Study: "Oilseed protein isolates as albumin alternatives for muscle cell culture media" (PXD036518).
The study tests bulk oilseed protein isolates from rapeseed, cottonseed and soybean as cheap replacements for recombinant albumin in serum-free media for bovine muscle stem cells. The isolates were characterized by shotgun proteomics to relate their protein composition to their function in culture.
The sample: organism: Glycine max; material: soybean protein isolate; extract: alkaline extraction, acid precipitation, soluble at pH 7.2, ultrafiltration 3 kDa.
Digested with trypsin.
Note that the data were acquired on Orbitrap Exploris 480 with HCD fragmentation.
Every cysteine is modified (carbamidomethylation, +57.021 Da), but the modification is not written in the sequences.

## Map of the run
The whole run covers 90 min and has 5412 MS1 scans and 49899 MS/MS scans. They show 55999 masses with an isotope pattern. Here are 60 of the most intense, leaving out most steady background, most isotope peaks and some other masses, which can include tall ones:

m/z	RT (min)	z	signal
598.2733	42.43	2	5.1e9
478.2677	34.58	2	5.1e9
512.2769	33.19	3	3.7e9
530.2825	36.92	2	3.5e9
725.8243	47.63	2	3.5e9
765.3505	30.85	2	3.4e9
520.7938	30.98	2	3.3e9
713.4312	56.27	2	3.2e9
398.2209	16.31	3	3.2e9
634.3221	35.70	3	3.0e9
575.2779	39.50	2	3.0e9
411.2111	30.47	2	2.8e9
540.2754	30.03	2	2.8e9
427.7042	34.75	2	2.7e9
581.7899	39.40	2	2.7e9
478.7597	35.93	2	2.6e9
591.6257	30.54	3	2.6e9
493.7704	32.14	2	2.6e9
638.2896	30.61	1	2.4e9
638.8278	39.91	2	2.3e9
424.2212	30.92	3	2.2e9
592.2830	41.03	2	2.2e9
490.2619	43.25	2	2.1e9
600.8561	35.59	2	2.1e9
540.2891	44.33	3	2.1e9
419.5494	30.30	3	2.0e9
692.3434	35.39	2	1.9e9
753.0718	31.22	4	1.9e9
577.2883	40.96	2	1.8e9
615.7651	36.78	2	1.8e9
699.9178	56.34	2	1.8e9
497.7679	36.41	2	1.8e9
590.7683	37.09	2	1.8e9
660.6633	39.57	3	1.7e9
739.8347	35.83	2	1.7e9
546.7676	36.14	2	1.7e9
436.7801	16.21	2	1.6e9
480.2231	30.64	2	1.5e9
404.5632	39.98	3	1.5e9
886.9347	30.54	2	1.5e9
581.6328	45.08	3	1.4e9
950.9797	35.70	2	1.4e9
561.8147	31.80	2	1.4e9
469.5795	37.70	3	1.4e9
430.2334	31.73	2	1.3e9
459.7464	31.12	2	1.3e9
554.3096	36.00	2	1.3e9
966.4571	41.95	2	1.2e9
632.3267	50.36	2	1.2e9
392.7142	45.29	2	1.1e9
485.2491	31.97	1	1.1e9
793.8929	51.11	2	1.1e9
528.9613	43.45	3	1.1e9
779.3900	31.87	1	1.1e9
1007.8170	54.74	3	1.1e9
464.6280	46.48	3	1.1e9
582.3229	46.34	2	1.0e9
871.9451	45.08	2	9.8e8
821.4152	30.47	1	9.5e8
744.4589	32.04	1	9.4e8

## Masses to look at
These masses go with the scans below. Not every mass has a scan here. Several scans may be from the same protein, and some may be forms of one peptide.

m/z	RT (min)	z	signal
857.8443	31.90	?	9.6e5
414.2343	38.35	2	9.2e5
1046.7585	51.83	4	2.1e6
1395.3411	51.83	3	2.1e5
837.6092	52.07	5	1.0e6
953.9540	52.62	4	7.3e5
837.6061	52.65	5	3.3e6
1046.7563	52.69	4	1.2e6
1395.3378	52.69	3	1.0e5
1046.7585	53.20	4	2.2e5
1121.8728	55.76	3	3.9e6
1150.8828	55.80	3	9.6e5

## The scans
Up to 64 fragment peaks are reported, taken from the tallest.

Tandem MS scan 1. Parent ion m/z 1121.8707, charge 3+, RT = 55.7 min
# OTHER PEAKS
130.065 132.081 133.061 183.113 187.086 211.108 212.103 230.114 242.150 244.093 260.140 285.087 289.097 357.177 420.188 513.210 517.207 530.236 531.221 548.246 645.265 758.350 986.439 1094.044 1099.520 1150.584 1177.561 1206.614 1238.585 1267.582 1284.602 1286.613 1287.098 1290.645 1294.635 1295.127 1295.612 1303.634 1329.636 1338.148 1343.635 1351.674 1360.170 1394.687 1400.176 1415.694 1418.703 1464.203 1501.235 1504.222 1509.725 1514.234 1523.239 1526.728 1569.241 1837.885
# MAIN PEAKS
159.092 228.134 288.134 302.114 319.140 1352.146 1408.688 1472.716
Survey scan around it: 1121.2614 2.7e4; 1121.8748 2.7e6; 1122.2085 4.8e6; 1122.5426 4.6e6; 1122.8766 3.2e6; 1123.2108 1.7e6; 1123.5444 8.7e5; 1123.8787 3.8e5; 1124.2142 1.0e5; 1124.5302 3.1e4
Peptide: LNECQLNNLNALEPDHRVESEGGLIQTWN
Probability: 0.99
Source protein: Glycinin G4 (GY4, P02858)
Annotation: 133.061 = y(1), 319.140 = y(2), 420.188 = y(3), 548.246 = y(4), 1837.885 = y(16), 1303.634 = y(23)^2, 1360.170 = y(24)^2, 1504.222 = y(26)^2, 228.134 = b(2), 357.177 = b(3), 517.207 = b(4), 645.265 = b(5), 758.350 = b(6), 986.439 = b(8), 1099.520 = b(9), 1284.602 = b(11), 1526.728 = b(13), 1238.585 = b(21)^2, 1295.612 = b(23)^2, 1352.146 = b(24)^2, 1408.688 = b(25)^2, 1472.716 = b(26)^2, 1523.239 = b(27)^2, 302.114 = y(2)-NH3, 530.236 = y(4)-H2O, 531.221 = y(4)-NH3, 1294.635 = y(23)-H2O^2, 1295.127 = y(23)-NH3^2, 1351.674 = y(24)-NH3^2, 1415.694 = y(25)-NH3^2, 211.108 = b(2)-NH3, 1267.582 = b(11)-NH3, 1287.098 = b(23)-NH3^2, 1343.635 = b(24)-NH3^2, 1400.176 = b(25)-NH3^2, 1464.203 = b(26)-NH3^2, 1514.234 = b(27)-H2O^2, 212.103 = internal-QT-H2O, 230.114 = internal-QT, 242.150 = internal-QL, 244.093 = internal-NE, 260.140 = internal-TW-CO, 288.134 = internal-TW, 289.097 = internal-CQ, 159.092 = W immonium

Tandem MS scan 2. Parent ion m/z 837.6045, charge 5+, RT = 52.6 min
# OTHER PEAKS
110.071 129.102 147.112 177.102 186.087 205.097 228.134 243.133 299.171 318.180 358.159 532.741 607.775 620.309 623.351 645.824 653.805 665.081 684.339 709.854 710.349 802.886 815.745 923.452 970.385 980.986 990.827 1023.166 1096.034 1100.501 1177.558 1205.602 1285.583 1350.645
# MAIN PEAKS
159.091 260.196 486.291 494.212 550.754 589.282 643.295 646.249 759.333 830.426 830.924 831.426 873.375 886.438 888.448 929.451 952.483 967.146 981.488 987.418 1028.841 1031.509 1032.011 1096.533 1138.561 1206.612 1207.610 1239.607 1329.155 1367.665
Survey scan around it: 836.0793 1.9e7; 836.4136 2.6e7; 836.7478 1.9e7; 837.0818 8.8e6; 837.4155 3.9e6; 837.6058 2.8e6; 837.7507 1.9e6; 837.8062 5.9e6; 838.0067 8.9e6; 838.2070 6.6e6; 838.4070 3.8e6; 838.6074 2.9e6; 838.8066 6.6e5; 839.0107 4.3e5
Peptide: LN(+0.98)ECQLNNLNALEPDHRVESEGGLIQTWNSQHPELK
Probability: 0.60
Not ruled out: LNECQ(+0.98)LNNLNALEPDHRVESEGGLIQTWNSQHPELK (0.20); another sequence or form (0.20)
Source protein: Glycinin G4 (GY4, P02858)
Annotation, taking the likeliest candidate: 147.112 = y(1), 260.196 = y(2), 486.291 = y(4), 623.351 = y(5), 952.483 = y(8), 1138.561 = y(9), 1239.607 = y(10), 620.309 = y(10)^2, 1367.665 = y(11), 684.339 = y(11)^2, 815.745 = y(21)^3, 1329.155 = y(23)^2, 886.438 = y(23)^3, 929.451 = y(24)^3, 967.146 = y(25)^3, 990.827 = y(26)^3, 1028.841 = y(27)^3, 358.159 = b(3), 646.249 = b(5), 759.333 = b(6), 873.375 = b(7), 987.418 = b(8), 1100.501 = b(9), 1285.583 = b(11), 129.102 = y(1)-H2O, 1350.645 = y(11)-NH3, 970.385 = b(8)-NH3, 186.087 = internal-NA, 228.134 = internal-LN, 243.133 = internal-LE, 299.171 = internal-LNA, 110.071 = H immonium, 159.091 = W immonium

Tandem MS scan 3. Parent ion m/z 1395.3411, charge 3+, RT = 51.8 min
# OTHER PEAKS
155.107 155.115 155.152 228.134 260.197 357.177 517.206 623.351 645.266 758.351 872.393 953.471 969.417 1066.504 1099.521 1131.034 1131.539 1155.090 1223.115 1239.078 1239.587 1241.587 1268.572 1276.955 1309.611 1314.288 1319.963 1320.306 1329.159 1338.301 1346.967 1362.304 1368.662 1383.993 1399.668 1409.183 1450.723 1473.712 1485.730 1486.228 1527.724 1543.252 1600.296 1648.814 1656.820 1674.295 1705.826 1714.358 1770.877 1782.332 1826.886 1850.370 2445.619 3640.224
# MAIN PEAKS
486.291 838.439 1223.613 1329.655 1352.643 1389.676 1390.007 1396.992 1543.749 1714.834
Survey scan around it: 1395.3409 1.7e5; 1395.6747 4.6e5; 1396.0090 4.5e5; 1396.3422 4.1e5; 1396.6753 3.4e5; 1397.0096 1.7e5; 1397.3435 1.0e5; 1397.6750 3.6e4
Relative to scan 1, the neutral mass is about 820.41 Da heavier. Shared peaks include that scan's b(2), b(3), b(4), b(5), b(6) and b(9). Shifted by that mass: that scan's y(1) to 953.471 (y(8) here), y(4) to 1368.662 (y(11) here).
Peptide: LNECQLNNLNALEPDHRVESEGGLIQTWN(+0.98)SQHPELK
Probability: 0.65
Not ruled out: LNECQLNNLN(+0.98)ALEPDHRVESEGGLIQTWNSQHPELK (0.25); another sequence or form (0.10)
Source protein: Glycinin G4 (GY4, P02858)
Annotation, taking the likeliest candidate: 260.197 = y(2), 486.291 = y(4), 623.351 = y(5), 838.439 = y(7), 953.471 = y(8), 1368.662 = y(11), 1155.090 = y(20)^2, 1223.613 = y(21)^2, 1329.655 = y(23)^2, 1450.723 = y(25)^2, 1486.228 = y(26)^2, 1543.252 = y(27)^2, 1656.820 = y(29)^2, 228.134 = b(2), 357.177 = b(3), 517.206 = b(4), 645.266 = b(5), 758.351 = b(6), 872.393 = b(7), 1099.521 = b(9), 969.417 = b(8)-NH3, 1399.668 = b(25)-H2O^2, 1389.676 = precursor-NH3^3, 1390.007 = precursor-NH3^3 iso1, 1543.749 = y(27)^2 iso1

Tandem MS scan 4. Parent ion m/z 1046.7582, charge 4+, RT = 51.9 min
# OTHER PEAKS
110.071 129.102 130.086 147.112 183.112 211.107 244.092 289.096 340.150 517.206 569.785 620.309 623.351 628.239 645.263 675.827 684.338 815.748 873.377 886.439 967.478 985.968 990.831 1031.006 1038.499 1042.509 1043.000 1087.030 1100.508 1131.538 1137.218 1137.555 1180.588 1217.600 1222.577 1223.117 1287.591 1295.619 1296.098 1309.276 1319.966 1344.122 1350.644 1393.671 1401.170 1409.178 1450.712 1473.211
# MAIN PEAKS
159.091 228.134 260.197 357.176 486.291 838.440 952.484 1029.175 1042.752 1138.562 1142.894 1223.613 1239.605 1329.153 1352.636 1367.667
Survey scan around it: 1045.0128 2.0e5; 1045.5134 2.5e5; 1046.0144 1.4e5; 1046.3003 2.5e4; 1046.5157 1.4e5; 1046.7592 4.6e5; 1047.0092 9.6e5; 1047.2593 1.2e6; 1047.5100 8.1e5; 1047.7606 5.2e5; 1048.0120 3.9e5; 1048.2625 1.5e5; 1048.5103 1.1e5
Compared with scan 1, the neutral mass is about 820.41 Da heavier. The peaks in common include scan 1's b(2), b(3), b(4) and b(5).
Peptide: LNECQLN(+0.98)NLNALEPDHRVESEGGLIQTWNSQHPELK
Probability: 0.85
Not ruled out: LNECQLNN(+0.98)LNALEPDHRVESEGGLIQTWNSQHPELK (0.10)
Source protein: Glycinin G4 (GY4, P02858)
Annotation, taking the likeliest candidate: 147.112 = y(1), 260.197 = y(2), 486.291 = y(4), 623.351 = y(5), 838.440 = y(7), 952.484 = y(8), 1138.562 = y(9), 569.785 = y(9)^2, 1239.605 = y(10), 620.309 = y(10)^2, 1367.667 = y(11), 684.338 = y(11)^2, 1223.117 = y(21)^2, 815.748 = y(21)^3, 1329.153 = y(23)^2, 886.439 = y(23)^3, 1393.671 = y(24)^2, 990.831 = y(26)^3, 1142.894 = y(30)^3, 1180.588 = y(31)^3, 228.134 = b(2), 357.176 = b(3), 517.206 = b(4), 645.263 = b(5), 873.377 = b(7), 1100.508 = b(9), 1296.098 = b(23)^2, 1352.636 = b(24)^2, 1409.178 = b(25)^2, 1473.211 = b(26)^2, 129.102 = y(1)-H2O, 130.086 = y(1)-NH3, 1222.577 = y(10)-NH3, 1350.644 = y(11)-NH3, 675.827 = y(11)-NH3^2, 211.107 = b(2)-NH3, 340.150 = b(3)-NH3, 628.239 = b(5)-NH3, 1344.122 = b(24)-NH3^2, 1042.509 = precursor-NH3^4, 244.092 = internal-NE, 289.096 = internal-CQ, 110.071 = H immonium, 159.091 = W immonium, 1042.752 = precursor-NH3^4 iso1, 1043.000 = precursor-NH3^4 iso2, 1223.613 = y(21)^2 iso1

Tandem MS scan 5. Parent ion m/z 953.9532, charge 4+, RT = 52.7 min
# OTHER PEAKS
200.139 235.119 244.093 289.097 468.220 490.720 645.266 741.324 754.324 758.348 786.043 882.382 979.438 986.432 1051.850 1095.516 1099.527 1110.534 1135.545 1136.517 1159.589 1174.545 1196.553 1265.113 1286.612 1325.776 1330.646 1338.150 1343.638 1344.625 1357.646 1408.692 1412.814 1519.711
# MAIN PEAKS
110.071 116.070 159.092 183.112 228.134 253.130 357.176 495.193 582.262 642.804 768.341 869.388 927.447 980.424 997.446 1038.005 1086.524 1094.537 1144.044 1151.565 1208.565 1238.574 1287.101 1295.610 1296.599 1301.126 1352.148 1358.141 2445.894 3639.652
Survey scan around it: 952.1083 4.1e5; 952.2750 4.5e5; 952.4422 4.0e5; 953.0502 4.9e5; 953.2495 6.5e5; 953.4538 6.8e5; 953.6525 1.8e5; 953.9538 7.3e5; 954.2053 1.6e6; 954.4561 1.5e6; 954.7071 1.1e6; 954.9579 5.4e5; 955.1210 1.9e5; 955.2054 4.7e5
Compared with scan 1, the neutral mass is about 449.19 Da heavier. Shared peaks include that scan's b(5), b(6), b(8), b(9), b(21)^2, b(23)^2, b(24)^2 and b(25)^2. Shifted by that mass: scan 1's y(1) to 582.262 (y(5) here), y(2) to 768.341 (y(6) here), y(3) to 869.388 (y(7) here), y(4) to 997.446 (y(8) here).
Peptide: LNECQLNNLNALEPDHRVESEGGLIQTWNSQHP
Probability: 0.99
Source protein: Glycinin G4 (GY4, P02858)
Annotation: 116.070 = y(1), 253.130 = y(2), 468.220 = y(4), 582.262 = y(5), 768.341 = y(6), 869.388 = y(7), 997.446 = y(8), 1110.534 = y(9), 1038.005 = y(18)^2, 1095.516 = y(19)^2, 1144.044 = y(20)^2, 1208.565 = y(21)^2, 1265.113 = y(22)^2, 1357.646 = y(24)^2, 228.134 = b(2), 357.176 = b(3), 645.266 = b(5), 758.348 = b(6), 986.432 = b(8), 1099.527 = b(9), 1238.574 = b(21)^2, 1295.610 = b(23)^2, 1352.148 = b(24)^2, 1408.692 = b(25)^2, 235.119 = y(2)-H2O, 979.438 = y(8)-H2O, 980.424 = y(8)-NH3, 1519.711 = y(27)-NH3^2, 741.324 = b(6)-NH3, 1343.638 = b(24)-NH3^2, 200.139 = a(2), 244.093 = internal-NE, 289.097 = internal-CQ, 110.071 = H immonium, 159.092 = W immonium, 1358.141 = y(24)^2 iso1

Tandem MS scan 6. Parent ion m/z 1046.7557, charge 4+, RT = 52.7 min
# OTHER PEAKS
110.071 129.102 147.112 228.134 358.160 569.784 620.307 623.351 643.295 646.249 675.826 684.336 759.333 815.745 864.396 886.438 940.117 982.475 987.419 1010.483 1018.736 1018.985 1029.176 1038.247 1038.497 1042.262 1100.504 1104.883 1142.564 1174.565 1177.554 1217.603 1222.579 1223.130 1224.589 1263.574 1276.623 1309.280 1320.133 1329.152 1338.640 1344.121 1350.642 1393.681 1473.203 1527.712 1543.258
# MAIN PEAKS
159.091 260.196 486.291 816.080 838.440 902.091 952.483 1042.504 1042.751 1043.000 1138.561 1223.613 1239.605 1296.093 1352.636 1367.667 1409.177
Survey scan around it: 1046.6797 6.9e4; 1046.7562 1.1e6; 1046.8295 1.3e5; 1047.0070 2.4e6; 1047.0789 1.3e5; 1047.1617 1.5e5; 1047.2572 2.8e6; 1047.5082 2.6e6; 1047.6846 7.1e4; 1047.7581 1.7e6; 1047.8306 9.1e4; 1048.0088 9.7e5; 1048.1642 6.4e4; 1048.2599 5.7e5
Same precursor as scan 4. A modification may sit on another residue here, which would move the fragments between the two sites. The peaks in common include that scan's y(10), y(10)^2, y(11), y(11)^2, y(21)^3, y(23)^2, y(23)^3 and y(24)^2.
Peptide: LN(+0.98)ECQLNNLNALEPDHRVESEGGLIQTWNSQHPELK
Probability: 0.65
Not ruled out: LNECQ(+0.98)LNNLNALEPDHRVESEGGLIQTWNSQHPELK (0.15); another sequence or form (0.20)
Source protein: Glycinin G4 (GY4, P02858), if the peptide is right
Annotation, taking the likeliest candidate: 147.112 = y(1), 260.196 = y(2), 486.291 = y(4), 623.351 = y(5), 838.440 = y(7), 952.483 = y(8), 1138.561 = y(9), 569.784 = y(9)^2, 1239.605 = y(10), 620.307 = y(10)^2, 1367.667 = y(11), 684.336 = y(11)^2, 815.745 = y(21)^3, 1329.152 = y(23)^2, 886.438 = y(23)^3, 1393.681 = y(24)^2, 1142.564 = y(30)^3, 358.160 = b(3), 646.249 = b(5), 759.333 = b(6), 987.419 = b(8), 1100.504 = b(9), 1527.712 = b(13), 1296.093 = b(23)^2, 864.396 = b(23)^3, 1352.636 = b(24)^2, 902.091 = b(24)^3, 1409.177 = b(25)^2, 1473.203 = b(26)^2, 982.475 = b(26)^3, 129.102 = y(1)-H2O, 1222.579 = y(10)-NH3, 1350.642 = y(11)-NH3, 675.826 = y(11)-NH3^2, 1344.121 = b(24)-NH3^2, 1042.262 = precursor-H2O^4, 1042.504 = precursor-NH3^4, 228.134 = internal-LN, 110.071 = H immonium, 159.091 = W immonium, 816.080 = y(21)^3 iso1, 1042.751 = precursor-NH3^4 iso1, 1043.000 = precursor-NH3^4 iso2

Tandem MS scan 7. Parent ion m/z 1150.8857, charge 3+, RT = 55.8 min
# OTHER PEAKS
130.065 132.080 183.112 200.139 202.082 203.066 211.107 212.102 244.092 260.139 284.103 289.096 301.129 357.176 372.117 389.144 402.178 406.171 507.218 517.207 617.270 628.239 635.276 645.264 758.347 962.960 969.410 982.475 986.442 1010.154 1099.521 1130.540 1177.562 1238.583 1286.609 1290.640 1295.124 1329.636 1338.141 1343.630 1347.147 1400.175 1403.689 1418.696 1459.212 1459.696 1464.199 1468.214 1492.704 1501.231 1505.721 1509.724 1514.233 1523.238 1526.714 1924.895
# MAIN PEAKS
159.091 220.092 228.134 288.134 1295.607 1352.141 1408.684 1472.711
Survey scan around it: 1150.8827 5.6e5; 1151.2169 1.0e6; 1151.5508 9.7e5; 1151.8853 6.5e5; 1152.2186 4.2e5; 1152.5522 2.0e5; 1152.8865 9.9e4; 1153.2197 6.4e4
Against scan 1, the neutral mass is about 87.05 Da heavier. Shared peaks include scan 1's b(9), b(13), b(21)^2, b(23)^2, b(24)^2, b(25)^2, b(26)^2 and b(27)^2. Moved by the same mass, divided by the ion's charge: that scan's y(4) to 635.276 (y(5) here), y(16) to 1924.895 (y(17) here), y(23)^2 to 1347.147 (y(24)^2 here), y(24)^2 to 1403.689 (y(25)^2 here).
Peptide: LNECQLNNLNALEPDHRVESEGGLIQTWNS
Probability: 0.99
Source protein: Glycinin G4 (GY4, P02858)
Annotation: 220.092 = y(2), 406.171 = y(3), 507.218 = y(4), 635.276 = y(5), 1924.895 = y(17), 962.960 = y(17)^2, 1347.147 = y(24)^2, 1403.689 = y(25)^2, 228.134 = b(2), 357.176 = b(3), 517.207 = b(4), 645.264 = b(5), 758.347 = b(6), 986.442 = b(8), 1099.521 = b(9), 1526.714 = b(13), 1130.540 = b(19)^2, 1238.583 = b(21)^2, 1295.607 = b(23)^2, 1352.141 = b(24)^2, 1408.684 = b(25)^2, 1472.711 = b(26)^2, 1523.238 = b(27)^2, 202.082 = y(2)-H2O, 203.066 = y(2)-NH3, 389.144 = y(3)-NH3, 617.270 = y(5)-H2O, 1338.141 = y(24)-H2O^2, 1459.212 = y(26)-NH3^2, 211.107 = b(2)-NH3, 628.239 = b(5)-NH3, 969.410 = b(8)-NH3, 1343.630 = b(24)-NH3^2, 1400.175 = b(25)-NH3^2, 1464.199 = b(26)-NH3^2, 1514.233 = b(27)-H2O^2, 200.139 = a(2), 244.092 = internal-NE, 260.139 = internal-TW-CO, 288.134 = internal-TW, 289.096 = internal-CQ, 301.129 = internal-WN, 402.178 = internal-CQL, 159.091 = W immonium

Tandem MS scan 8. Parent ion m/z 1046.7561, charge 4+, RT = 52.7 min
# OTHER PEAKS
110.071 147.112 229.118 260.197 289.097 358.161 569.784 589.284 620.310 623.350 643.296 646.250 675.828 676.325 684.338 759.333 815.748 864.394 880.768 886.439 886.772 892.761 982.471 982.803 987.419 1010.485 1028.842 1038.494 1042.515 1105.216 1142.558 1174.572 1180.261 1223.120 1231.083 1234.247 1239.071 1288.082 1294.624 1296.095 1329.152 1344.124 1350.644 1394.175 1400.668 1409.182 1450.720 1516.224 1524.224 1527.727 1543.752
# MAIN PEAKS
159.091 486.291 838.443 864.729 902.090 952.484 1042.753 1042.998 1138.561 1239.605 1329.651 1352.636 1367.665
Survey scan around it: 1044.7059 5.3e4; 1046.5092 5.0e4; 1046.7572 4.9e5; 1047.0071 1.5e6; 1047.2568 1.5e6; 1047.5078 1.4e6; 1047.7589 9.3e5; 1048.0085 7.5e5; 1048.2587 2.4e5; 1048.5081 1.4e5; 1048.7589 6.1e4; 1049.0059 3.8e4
The same precursor as scan 4. A modification may sit on another residue here, which would move the fragments between the two sites. The peaks in common include scan 4's y(10), y(10)^2, y(11), y(11)^2, y(21)^2, y(21)^3, y(23)^2 and y(23)^3.
Peptide: LN(+0.98)ECQLNNLNALEPDHRVESEGGLIQTWNSQHPELK
Probability: 0.98
Source protein: Glycinin G4 (GY4, P02858)
Annotation: 147.112 = y(1), 260.197 = y(2), 486.291 = y(4), 623.350 = y(5), 838.443 = y(7), 952.484 = y(8), 1138.561 = y(9), 569.784 = y(9)^2, 1239.605 = y(10), 620.310 = y(10)^2, 1367.665 = y(11), 684.338 = y(11)^2, 1223.120 = y(21)^2, 815.748 = y(21)^3, 1329.152 = y(23)^2, 886.439 = y(23)^3, 1028.842 = y(27)^3, 1142.558 = y(30)^3, 1180.261 = y(31)^3, 229.118 = b(2), 358.161 = b(3), 646.250 = b(5), 759.333 = b(6), 987.419 = b(8), 1239.071 = b(21)^2, 1296.095 = b(23)^2, 864.394 = b(23)^3, 1352.636 = b(24)^2, 902.090 = b(24)^3, 1409.182 = b(25)^2, 982.471 = b(26)^3, 1350.644 = y(11)-NH3, 675.828 = y(11)-NH3^2, 1344.124 = b(24)-NH3^2, 1400.668 = b(25)-NH3^2, 289.097 = internal-CQ, 110.071 = H immonium, 159.091 = W immonium, 676.325 = y(11)-NH3^2 iso1, 864.729 = b(23)^3 iso1, 886.772 = y(23)^3 iso1, 982.803 = b(26)^3 iso1, 1329.651 = y(23)^2 iso1

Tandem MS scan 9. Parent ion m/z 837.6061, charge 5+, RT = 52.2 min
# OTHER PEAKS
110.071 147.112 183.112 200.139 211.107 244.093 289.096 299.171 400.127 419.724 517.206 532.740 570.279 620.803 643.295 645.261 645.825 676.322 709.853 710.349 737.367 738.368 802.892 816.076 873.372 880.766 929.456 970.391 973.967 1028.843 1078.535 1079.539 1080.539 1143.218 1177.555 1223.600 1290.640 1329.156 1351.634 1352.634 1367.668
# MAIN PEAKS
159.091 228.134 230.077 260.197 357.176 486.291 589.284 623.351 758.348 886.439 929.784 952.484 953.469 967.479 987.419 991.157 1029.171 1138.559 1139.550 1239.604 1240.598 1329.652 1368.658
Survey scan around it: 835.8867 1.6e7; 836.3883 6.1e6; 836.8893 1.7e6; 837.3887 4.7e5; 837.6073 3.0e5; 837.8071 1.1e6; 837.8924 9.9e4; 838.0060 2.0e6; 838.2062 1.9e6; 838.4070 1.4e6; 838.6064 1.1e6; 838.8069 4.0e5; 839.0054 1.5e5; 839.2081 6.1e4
The same neutral mass as scan 8, in a different charge state. A modification may sit on another residue here, which would move the fragments between the two sites. Recurring here: that scan's y(5), y(8), y(9), y(10), y(11), y(23)^2, y(23)^3 and y(27)^3.
Peptide: LNECQLN(+0.98)NLNALEPDHRVESEGGLIQTWNSQHPELK
Probability: 0.60
Not ruled out: LNECQLNN(+0.98)LNALEPDHRVESEGGLIQTWNSQHPELK (0.35)
Source protein: Glycinin G4 (GY4, P02858)
Annotation, taking the likeliest candidate: 147.112 = y(1), 260.197 = y(2), 486.291 = y(4), 623.351 = y(5), 419.724 = y(7)^2, 952.484 = y(8), 1138.559 = y(9), 1239.604 = y(10), 1367.668 = y(11), 1329.156 = y(23)^2, 886.439 = y(23)^3, 929.456 = y(24)^3, 1028.843 = y(27)^3, 228.134 = b(2), 357.176 = b(3), 517.206 = b(4), 645.261 = b(5), 758.348 = b(6), 873.372 = b(7), 987.419 = b(8), 1352.634 = b(24)^2, 953.469 = y(17)-H2O^2, 211.107 = b(2)-NH3, 970.391 = b(8)-NH3, 200.139 = a(2), 230.077 = internal-N(+0.98)N, 244.093 = internal-NE, 289.096 = internal-CQ, 299.171 = internal-LNA, 110.071 = H immonium, 159.091 = W immonium, 929.784 = y(24)^3 iso1, 1029.171 = y(27)^3 iso1, 1329.652 = y(23)^2 iso1

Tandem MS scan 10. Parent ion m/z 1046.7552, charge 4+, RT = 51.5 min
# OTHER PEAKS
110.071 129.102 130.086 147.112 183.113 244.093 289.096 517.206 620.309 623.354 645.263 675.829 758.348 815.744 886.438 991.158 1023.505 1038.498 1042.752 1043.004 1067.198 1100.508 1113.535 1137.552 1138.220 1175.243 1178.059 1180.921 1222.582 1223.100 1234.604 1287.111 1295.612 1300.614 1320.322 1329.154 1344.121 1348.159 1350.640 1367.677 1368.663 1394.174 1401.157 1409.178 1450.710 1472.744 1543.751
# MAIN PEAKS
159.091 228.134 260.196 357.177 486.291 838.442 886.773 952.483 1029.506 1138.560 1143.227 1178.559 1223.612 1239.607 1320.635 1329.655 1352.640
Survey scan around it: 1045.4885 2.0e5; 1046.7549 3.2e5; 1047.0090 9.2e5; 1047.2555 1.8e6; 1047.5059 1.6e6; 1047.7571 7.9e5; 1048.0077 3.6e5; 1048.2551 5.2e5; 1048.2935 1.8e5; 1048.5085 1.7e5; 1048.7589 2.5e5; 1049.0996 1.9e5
Peptide: LNECQLNN(+0.98)LNALEPDHRVESEGGLIQTWNSQHPELK
Probability: 0.35
Not ruled out: LNECQLN(+0.98)NLNALEPDHRVESEGGLIQTWNSQHPELK (0.30); LNECQLNNLNALEPDHRVESEGGLIQ(+0.98)TWNSQHPELK (0.10); LNECQLNNLN(+0.98)ALEPDHRVESEGGLIQTWNSQHPELK (0.05); another sequence or form (0.20)
Source protein: Glycinin G4 (GY4, P02858)
Annotation, taking the likeliest candidate: 147.112 = y(1), 260.196 = y(2), 486.291 = y(4), 623.354 = y(5), 838.442 = y(7), 952.483 = y(8), 1138.560 = y(9), 1239.607 = y(10), 620.309 = y(10)^2, 1367.677 = y(11), 815.744 = y(21)^3, 1329.154 = y(23)^2, 886.438 = y(23)^3, 228.134 = b(2), 357.177 = b(3), 517.206 = b(4), 645.263 = b(5), 758.348 = b(6), 1100.508 = b(9), 1352.640 = b(24)^2, 1409.178 = b(25)^2, 129.102 = y(1)-H2O, 130.086 = y(1)-NH3, 1222.582 = y(10)-NH3, 1350.640 = y(11)-NH3, 675.829 = y(11)-NH3^2, 1320.635 = y(23)-NH3^2, 1344.121 = b(24)-NH3^2, 244.093 = internal-NE, 289.096 = internal-CQ, 110.071 = H immonium, 159.091 = W immonium, 886.773 = y(23)^3 iso1, 1329.655 = y(23)^2 iso1

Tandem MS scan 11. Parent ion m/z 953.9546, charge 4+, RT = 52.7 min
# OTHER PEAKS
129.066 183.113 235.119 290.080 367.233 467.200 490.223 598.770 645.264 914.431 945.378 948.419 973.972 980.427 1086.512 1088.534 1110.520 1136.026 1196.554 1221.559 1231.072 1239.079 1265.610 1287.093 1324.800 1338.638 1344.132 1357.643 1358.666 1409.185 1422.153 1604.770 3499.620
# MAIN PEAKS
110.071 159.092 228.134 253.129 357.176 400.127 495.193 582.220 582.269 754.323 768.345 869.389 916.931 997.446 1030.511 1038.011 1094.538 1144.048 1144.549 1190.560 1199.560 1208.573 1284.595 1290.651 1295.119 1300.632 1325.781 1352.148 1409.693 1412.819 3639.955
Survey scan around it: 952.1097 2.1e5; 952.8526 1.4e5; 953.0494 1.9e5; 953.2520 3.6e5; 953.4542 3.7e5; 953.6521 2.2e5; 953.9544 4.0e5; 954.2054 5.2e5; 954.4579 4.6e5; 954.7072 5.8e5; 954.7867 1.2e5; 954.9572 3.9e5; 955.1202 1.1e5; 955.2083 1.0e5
The same precursor as scan 5 and at about the same time. Shared peaks include that scan's y(6), y(7), y(8), y(9), y(18)^2, y(20)^2, y(21)^2 and y(24)^2.
Peptide: LNECQLNNLNALEPDHRVESEGGLIQTWNSQHP
Probability: 0.90
Source protein: Glycinin G4 (GY4, P02858)
Annotation: 253.129 = y(2), 582.269 = y(5), 768.345 = y(6), 869.389 = y(7), 997.446 = y(8), 1110.520 = y(9), 1038.011 = y(18)^2, 1144.048 = y(20)^2, 1208.573 = y(21)^2, 1300.632 = y(23)^2, 1357.643 = y(24)^2, 228.134 = b(2), 357.176 = b(3), 645.264 = b(5), 1284.595 = b(11), 1352.148 = b(24)^2, 235.119 = y(2)-H2O, 980.427 = y(8)-NH3, 490.223 = y(8)-H2O^2, 1086.512 = y(19)-H2O^2, 1199.560 = y(21)-H2O^2, 1196.554 = b(10)-NH3, 1287.093 = b(23)-NH3^2, 290.080 = internal-EC, 467.200 = internal-NSQH, 110.071 = H immonium, 159.092 = W immonium, 1144.549 = y(20)^2 iso1

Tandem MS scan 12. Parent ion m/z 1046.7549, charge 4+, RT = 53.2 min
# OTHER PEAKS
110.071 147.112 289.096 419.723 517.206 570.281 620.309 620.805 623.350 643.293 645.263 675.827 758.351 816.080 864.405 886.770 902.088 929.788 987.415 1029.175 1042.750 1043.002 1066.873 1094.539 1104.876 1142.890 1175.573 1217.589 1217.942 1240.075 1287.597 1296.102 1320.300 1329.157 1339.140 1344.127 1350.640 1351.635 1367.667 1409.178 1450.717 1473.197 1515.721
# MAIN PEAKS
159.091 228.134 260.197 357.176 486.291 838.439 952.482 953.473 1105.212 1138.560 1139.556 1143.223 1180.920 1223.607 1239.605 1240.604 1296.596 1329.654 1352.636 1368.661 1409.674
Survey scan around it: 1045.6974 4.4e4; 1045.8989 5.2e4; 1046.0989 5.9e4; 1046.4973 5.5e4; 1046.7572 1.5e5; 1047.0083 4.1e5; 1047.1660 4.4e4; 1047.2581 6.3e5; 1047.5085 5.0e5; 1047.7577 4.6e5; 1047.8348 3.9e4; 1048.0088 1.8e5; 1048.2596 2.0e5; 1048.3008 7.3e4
Same precursor as scan 8 and at about the same time. A modification may sit on another residue here, which would move the fragments between the two sites. The peaks in common include scan 8's y(5), y(7), y(8), y(9), y(10), y(10)^2, y(11) and y(23)^2.
Peptide: LNECQLNN(+0.98)LNALEPDHRVESEGGLIQTWNSQHPELK
Probability: 0.60
Not ruled out: LNECQLN(+0.98)NLNALEPDHRVESEGGLIQTWNSQHPELK (0.30)
Source protein: Glycinin G4 (GY4, P02858)
Annotation, taking the likeliest candidate: 147.112 = y(1), 260.197 = y(2), 486.291 = y(4), 623.350 = y(5), 838.439 = y(7), 419.723 = y(7)^2, 952.482 = y(8), 1138.560 = y(9), 1239.605 = y(10), 620.309 = y(10)^2, 1367.667 = y(11), 1329.157 = y(23)^2, 1104.876 = y(29)^3, 1142.890 = y(30)^3, 228.134 = b(2), 357.176 = b(3), 517.206 = b(4), 645.263 = b(5), 758.351 = b(6), 987.415 = b(8), 1352.636 = b(24)^2, 902.088 = b(24)^3, 1409.178 = b(25)^2, 1473.197 = b(26)^2, 1350.640 = y(11)-NH3, 675.827 = y(11)-NH3^2, 953.473 = y(17)-H2O^2, 1344.127 = b(24)-NH3^2, 289.096 = internal-CQ, 110.071 = H immonium, 159.091 = W immonium, 620.805 = y(10)^2 iso1, 1105.212 = y(29)^3 iso1, 1139.556 = y(9) iso1, 1143.223 = y(30)^3 iso1, 1240.604 = y(10) iso1, 1329.654 = y(23)^2 iso1, 1351.635 = y(11)-NH3 iso1, 1368.661 = y(11) iso1, 1409.674 = b(25)^2 iso1

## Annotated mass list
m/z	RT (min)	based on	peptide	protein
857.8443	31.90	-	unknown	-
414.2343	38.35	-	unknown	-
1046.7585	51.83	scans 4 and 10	LNECQLN(+0.98)NLNALEPDHRVESEGGLIQTWNSQHPELK (site uncertain)	GY4
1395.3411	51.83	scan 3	LNECQLNNLNALEPDHRVESEGGLIQTWN(+0.98)SQHPELK (site uncertain)	GY4
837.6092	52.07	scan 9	LNECQLN(+0.98)NLNALEPDHRVESEGGLIQTWNSQHPELK (site uncertain)	GY4
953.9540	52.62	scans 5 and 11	LNECQLNNLNALEPDHRVESEGGLIQTWNSQHP	GY4
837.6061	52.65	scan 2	LN(+0.98)ECQLNNLNALEPDHRVESEGGLIQTWNSQHPELK (site uncertain)	GY4
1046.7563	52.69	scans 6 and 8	LN(+0.98)ECQLNNLNALEPDHRVESEGGLIQTWNSQHPELK	GY4
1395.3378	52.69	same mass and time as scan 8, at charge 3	LN(+0.98)ECQLNNLNALEPDHRVESEGGLIQTWNSQHPELK	GY4
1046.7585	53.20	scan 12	LNECQLNN(+0.98)LNALEPDHRVESEGGLIQTWNSQHPELK (site uncertain)	GY4
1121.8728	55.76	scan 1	LNECQLNNLNALEPDHRVESEGGLIQTWN	GY4
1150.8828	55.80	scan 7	LNECQLNNLNALEPDHRVESEGGLIQTWNS	GY4

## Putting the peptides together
- Scans 1, 2, 3, 4, 5, 7, 8, 9, 10, 11 and 12: 4 peptides of Glycinin G4 (GY4, P02858). These scans cover residues 29-64 of its 563 residues. Scan 6 may belong here too.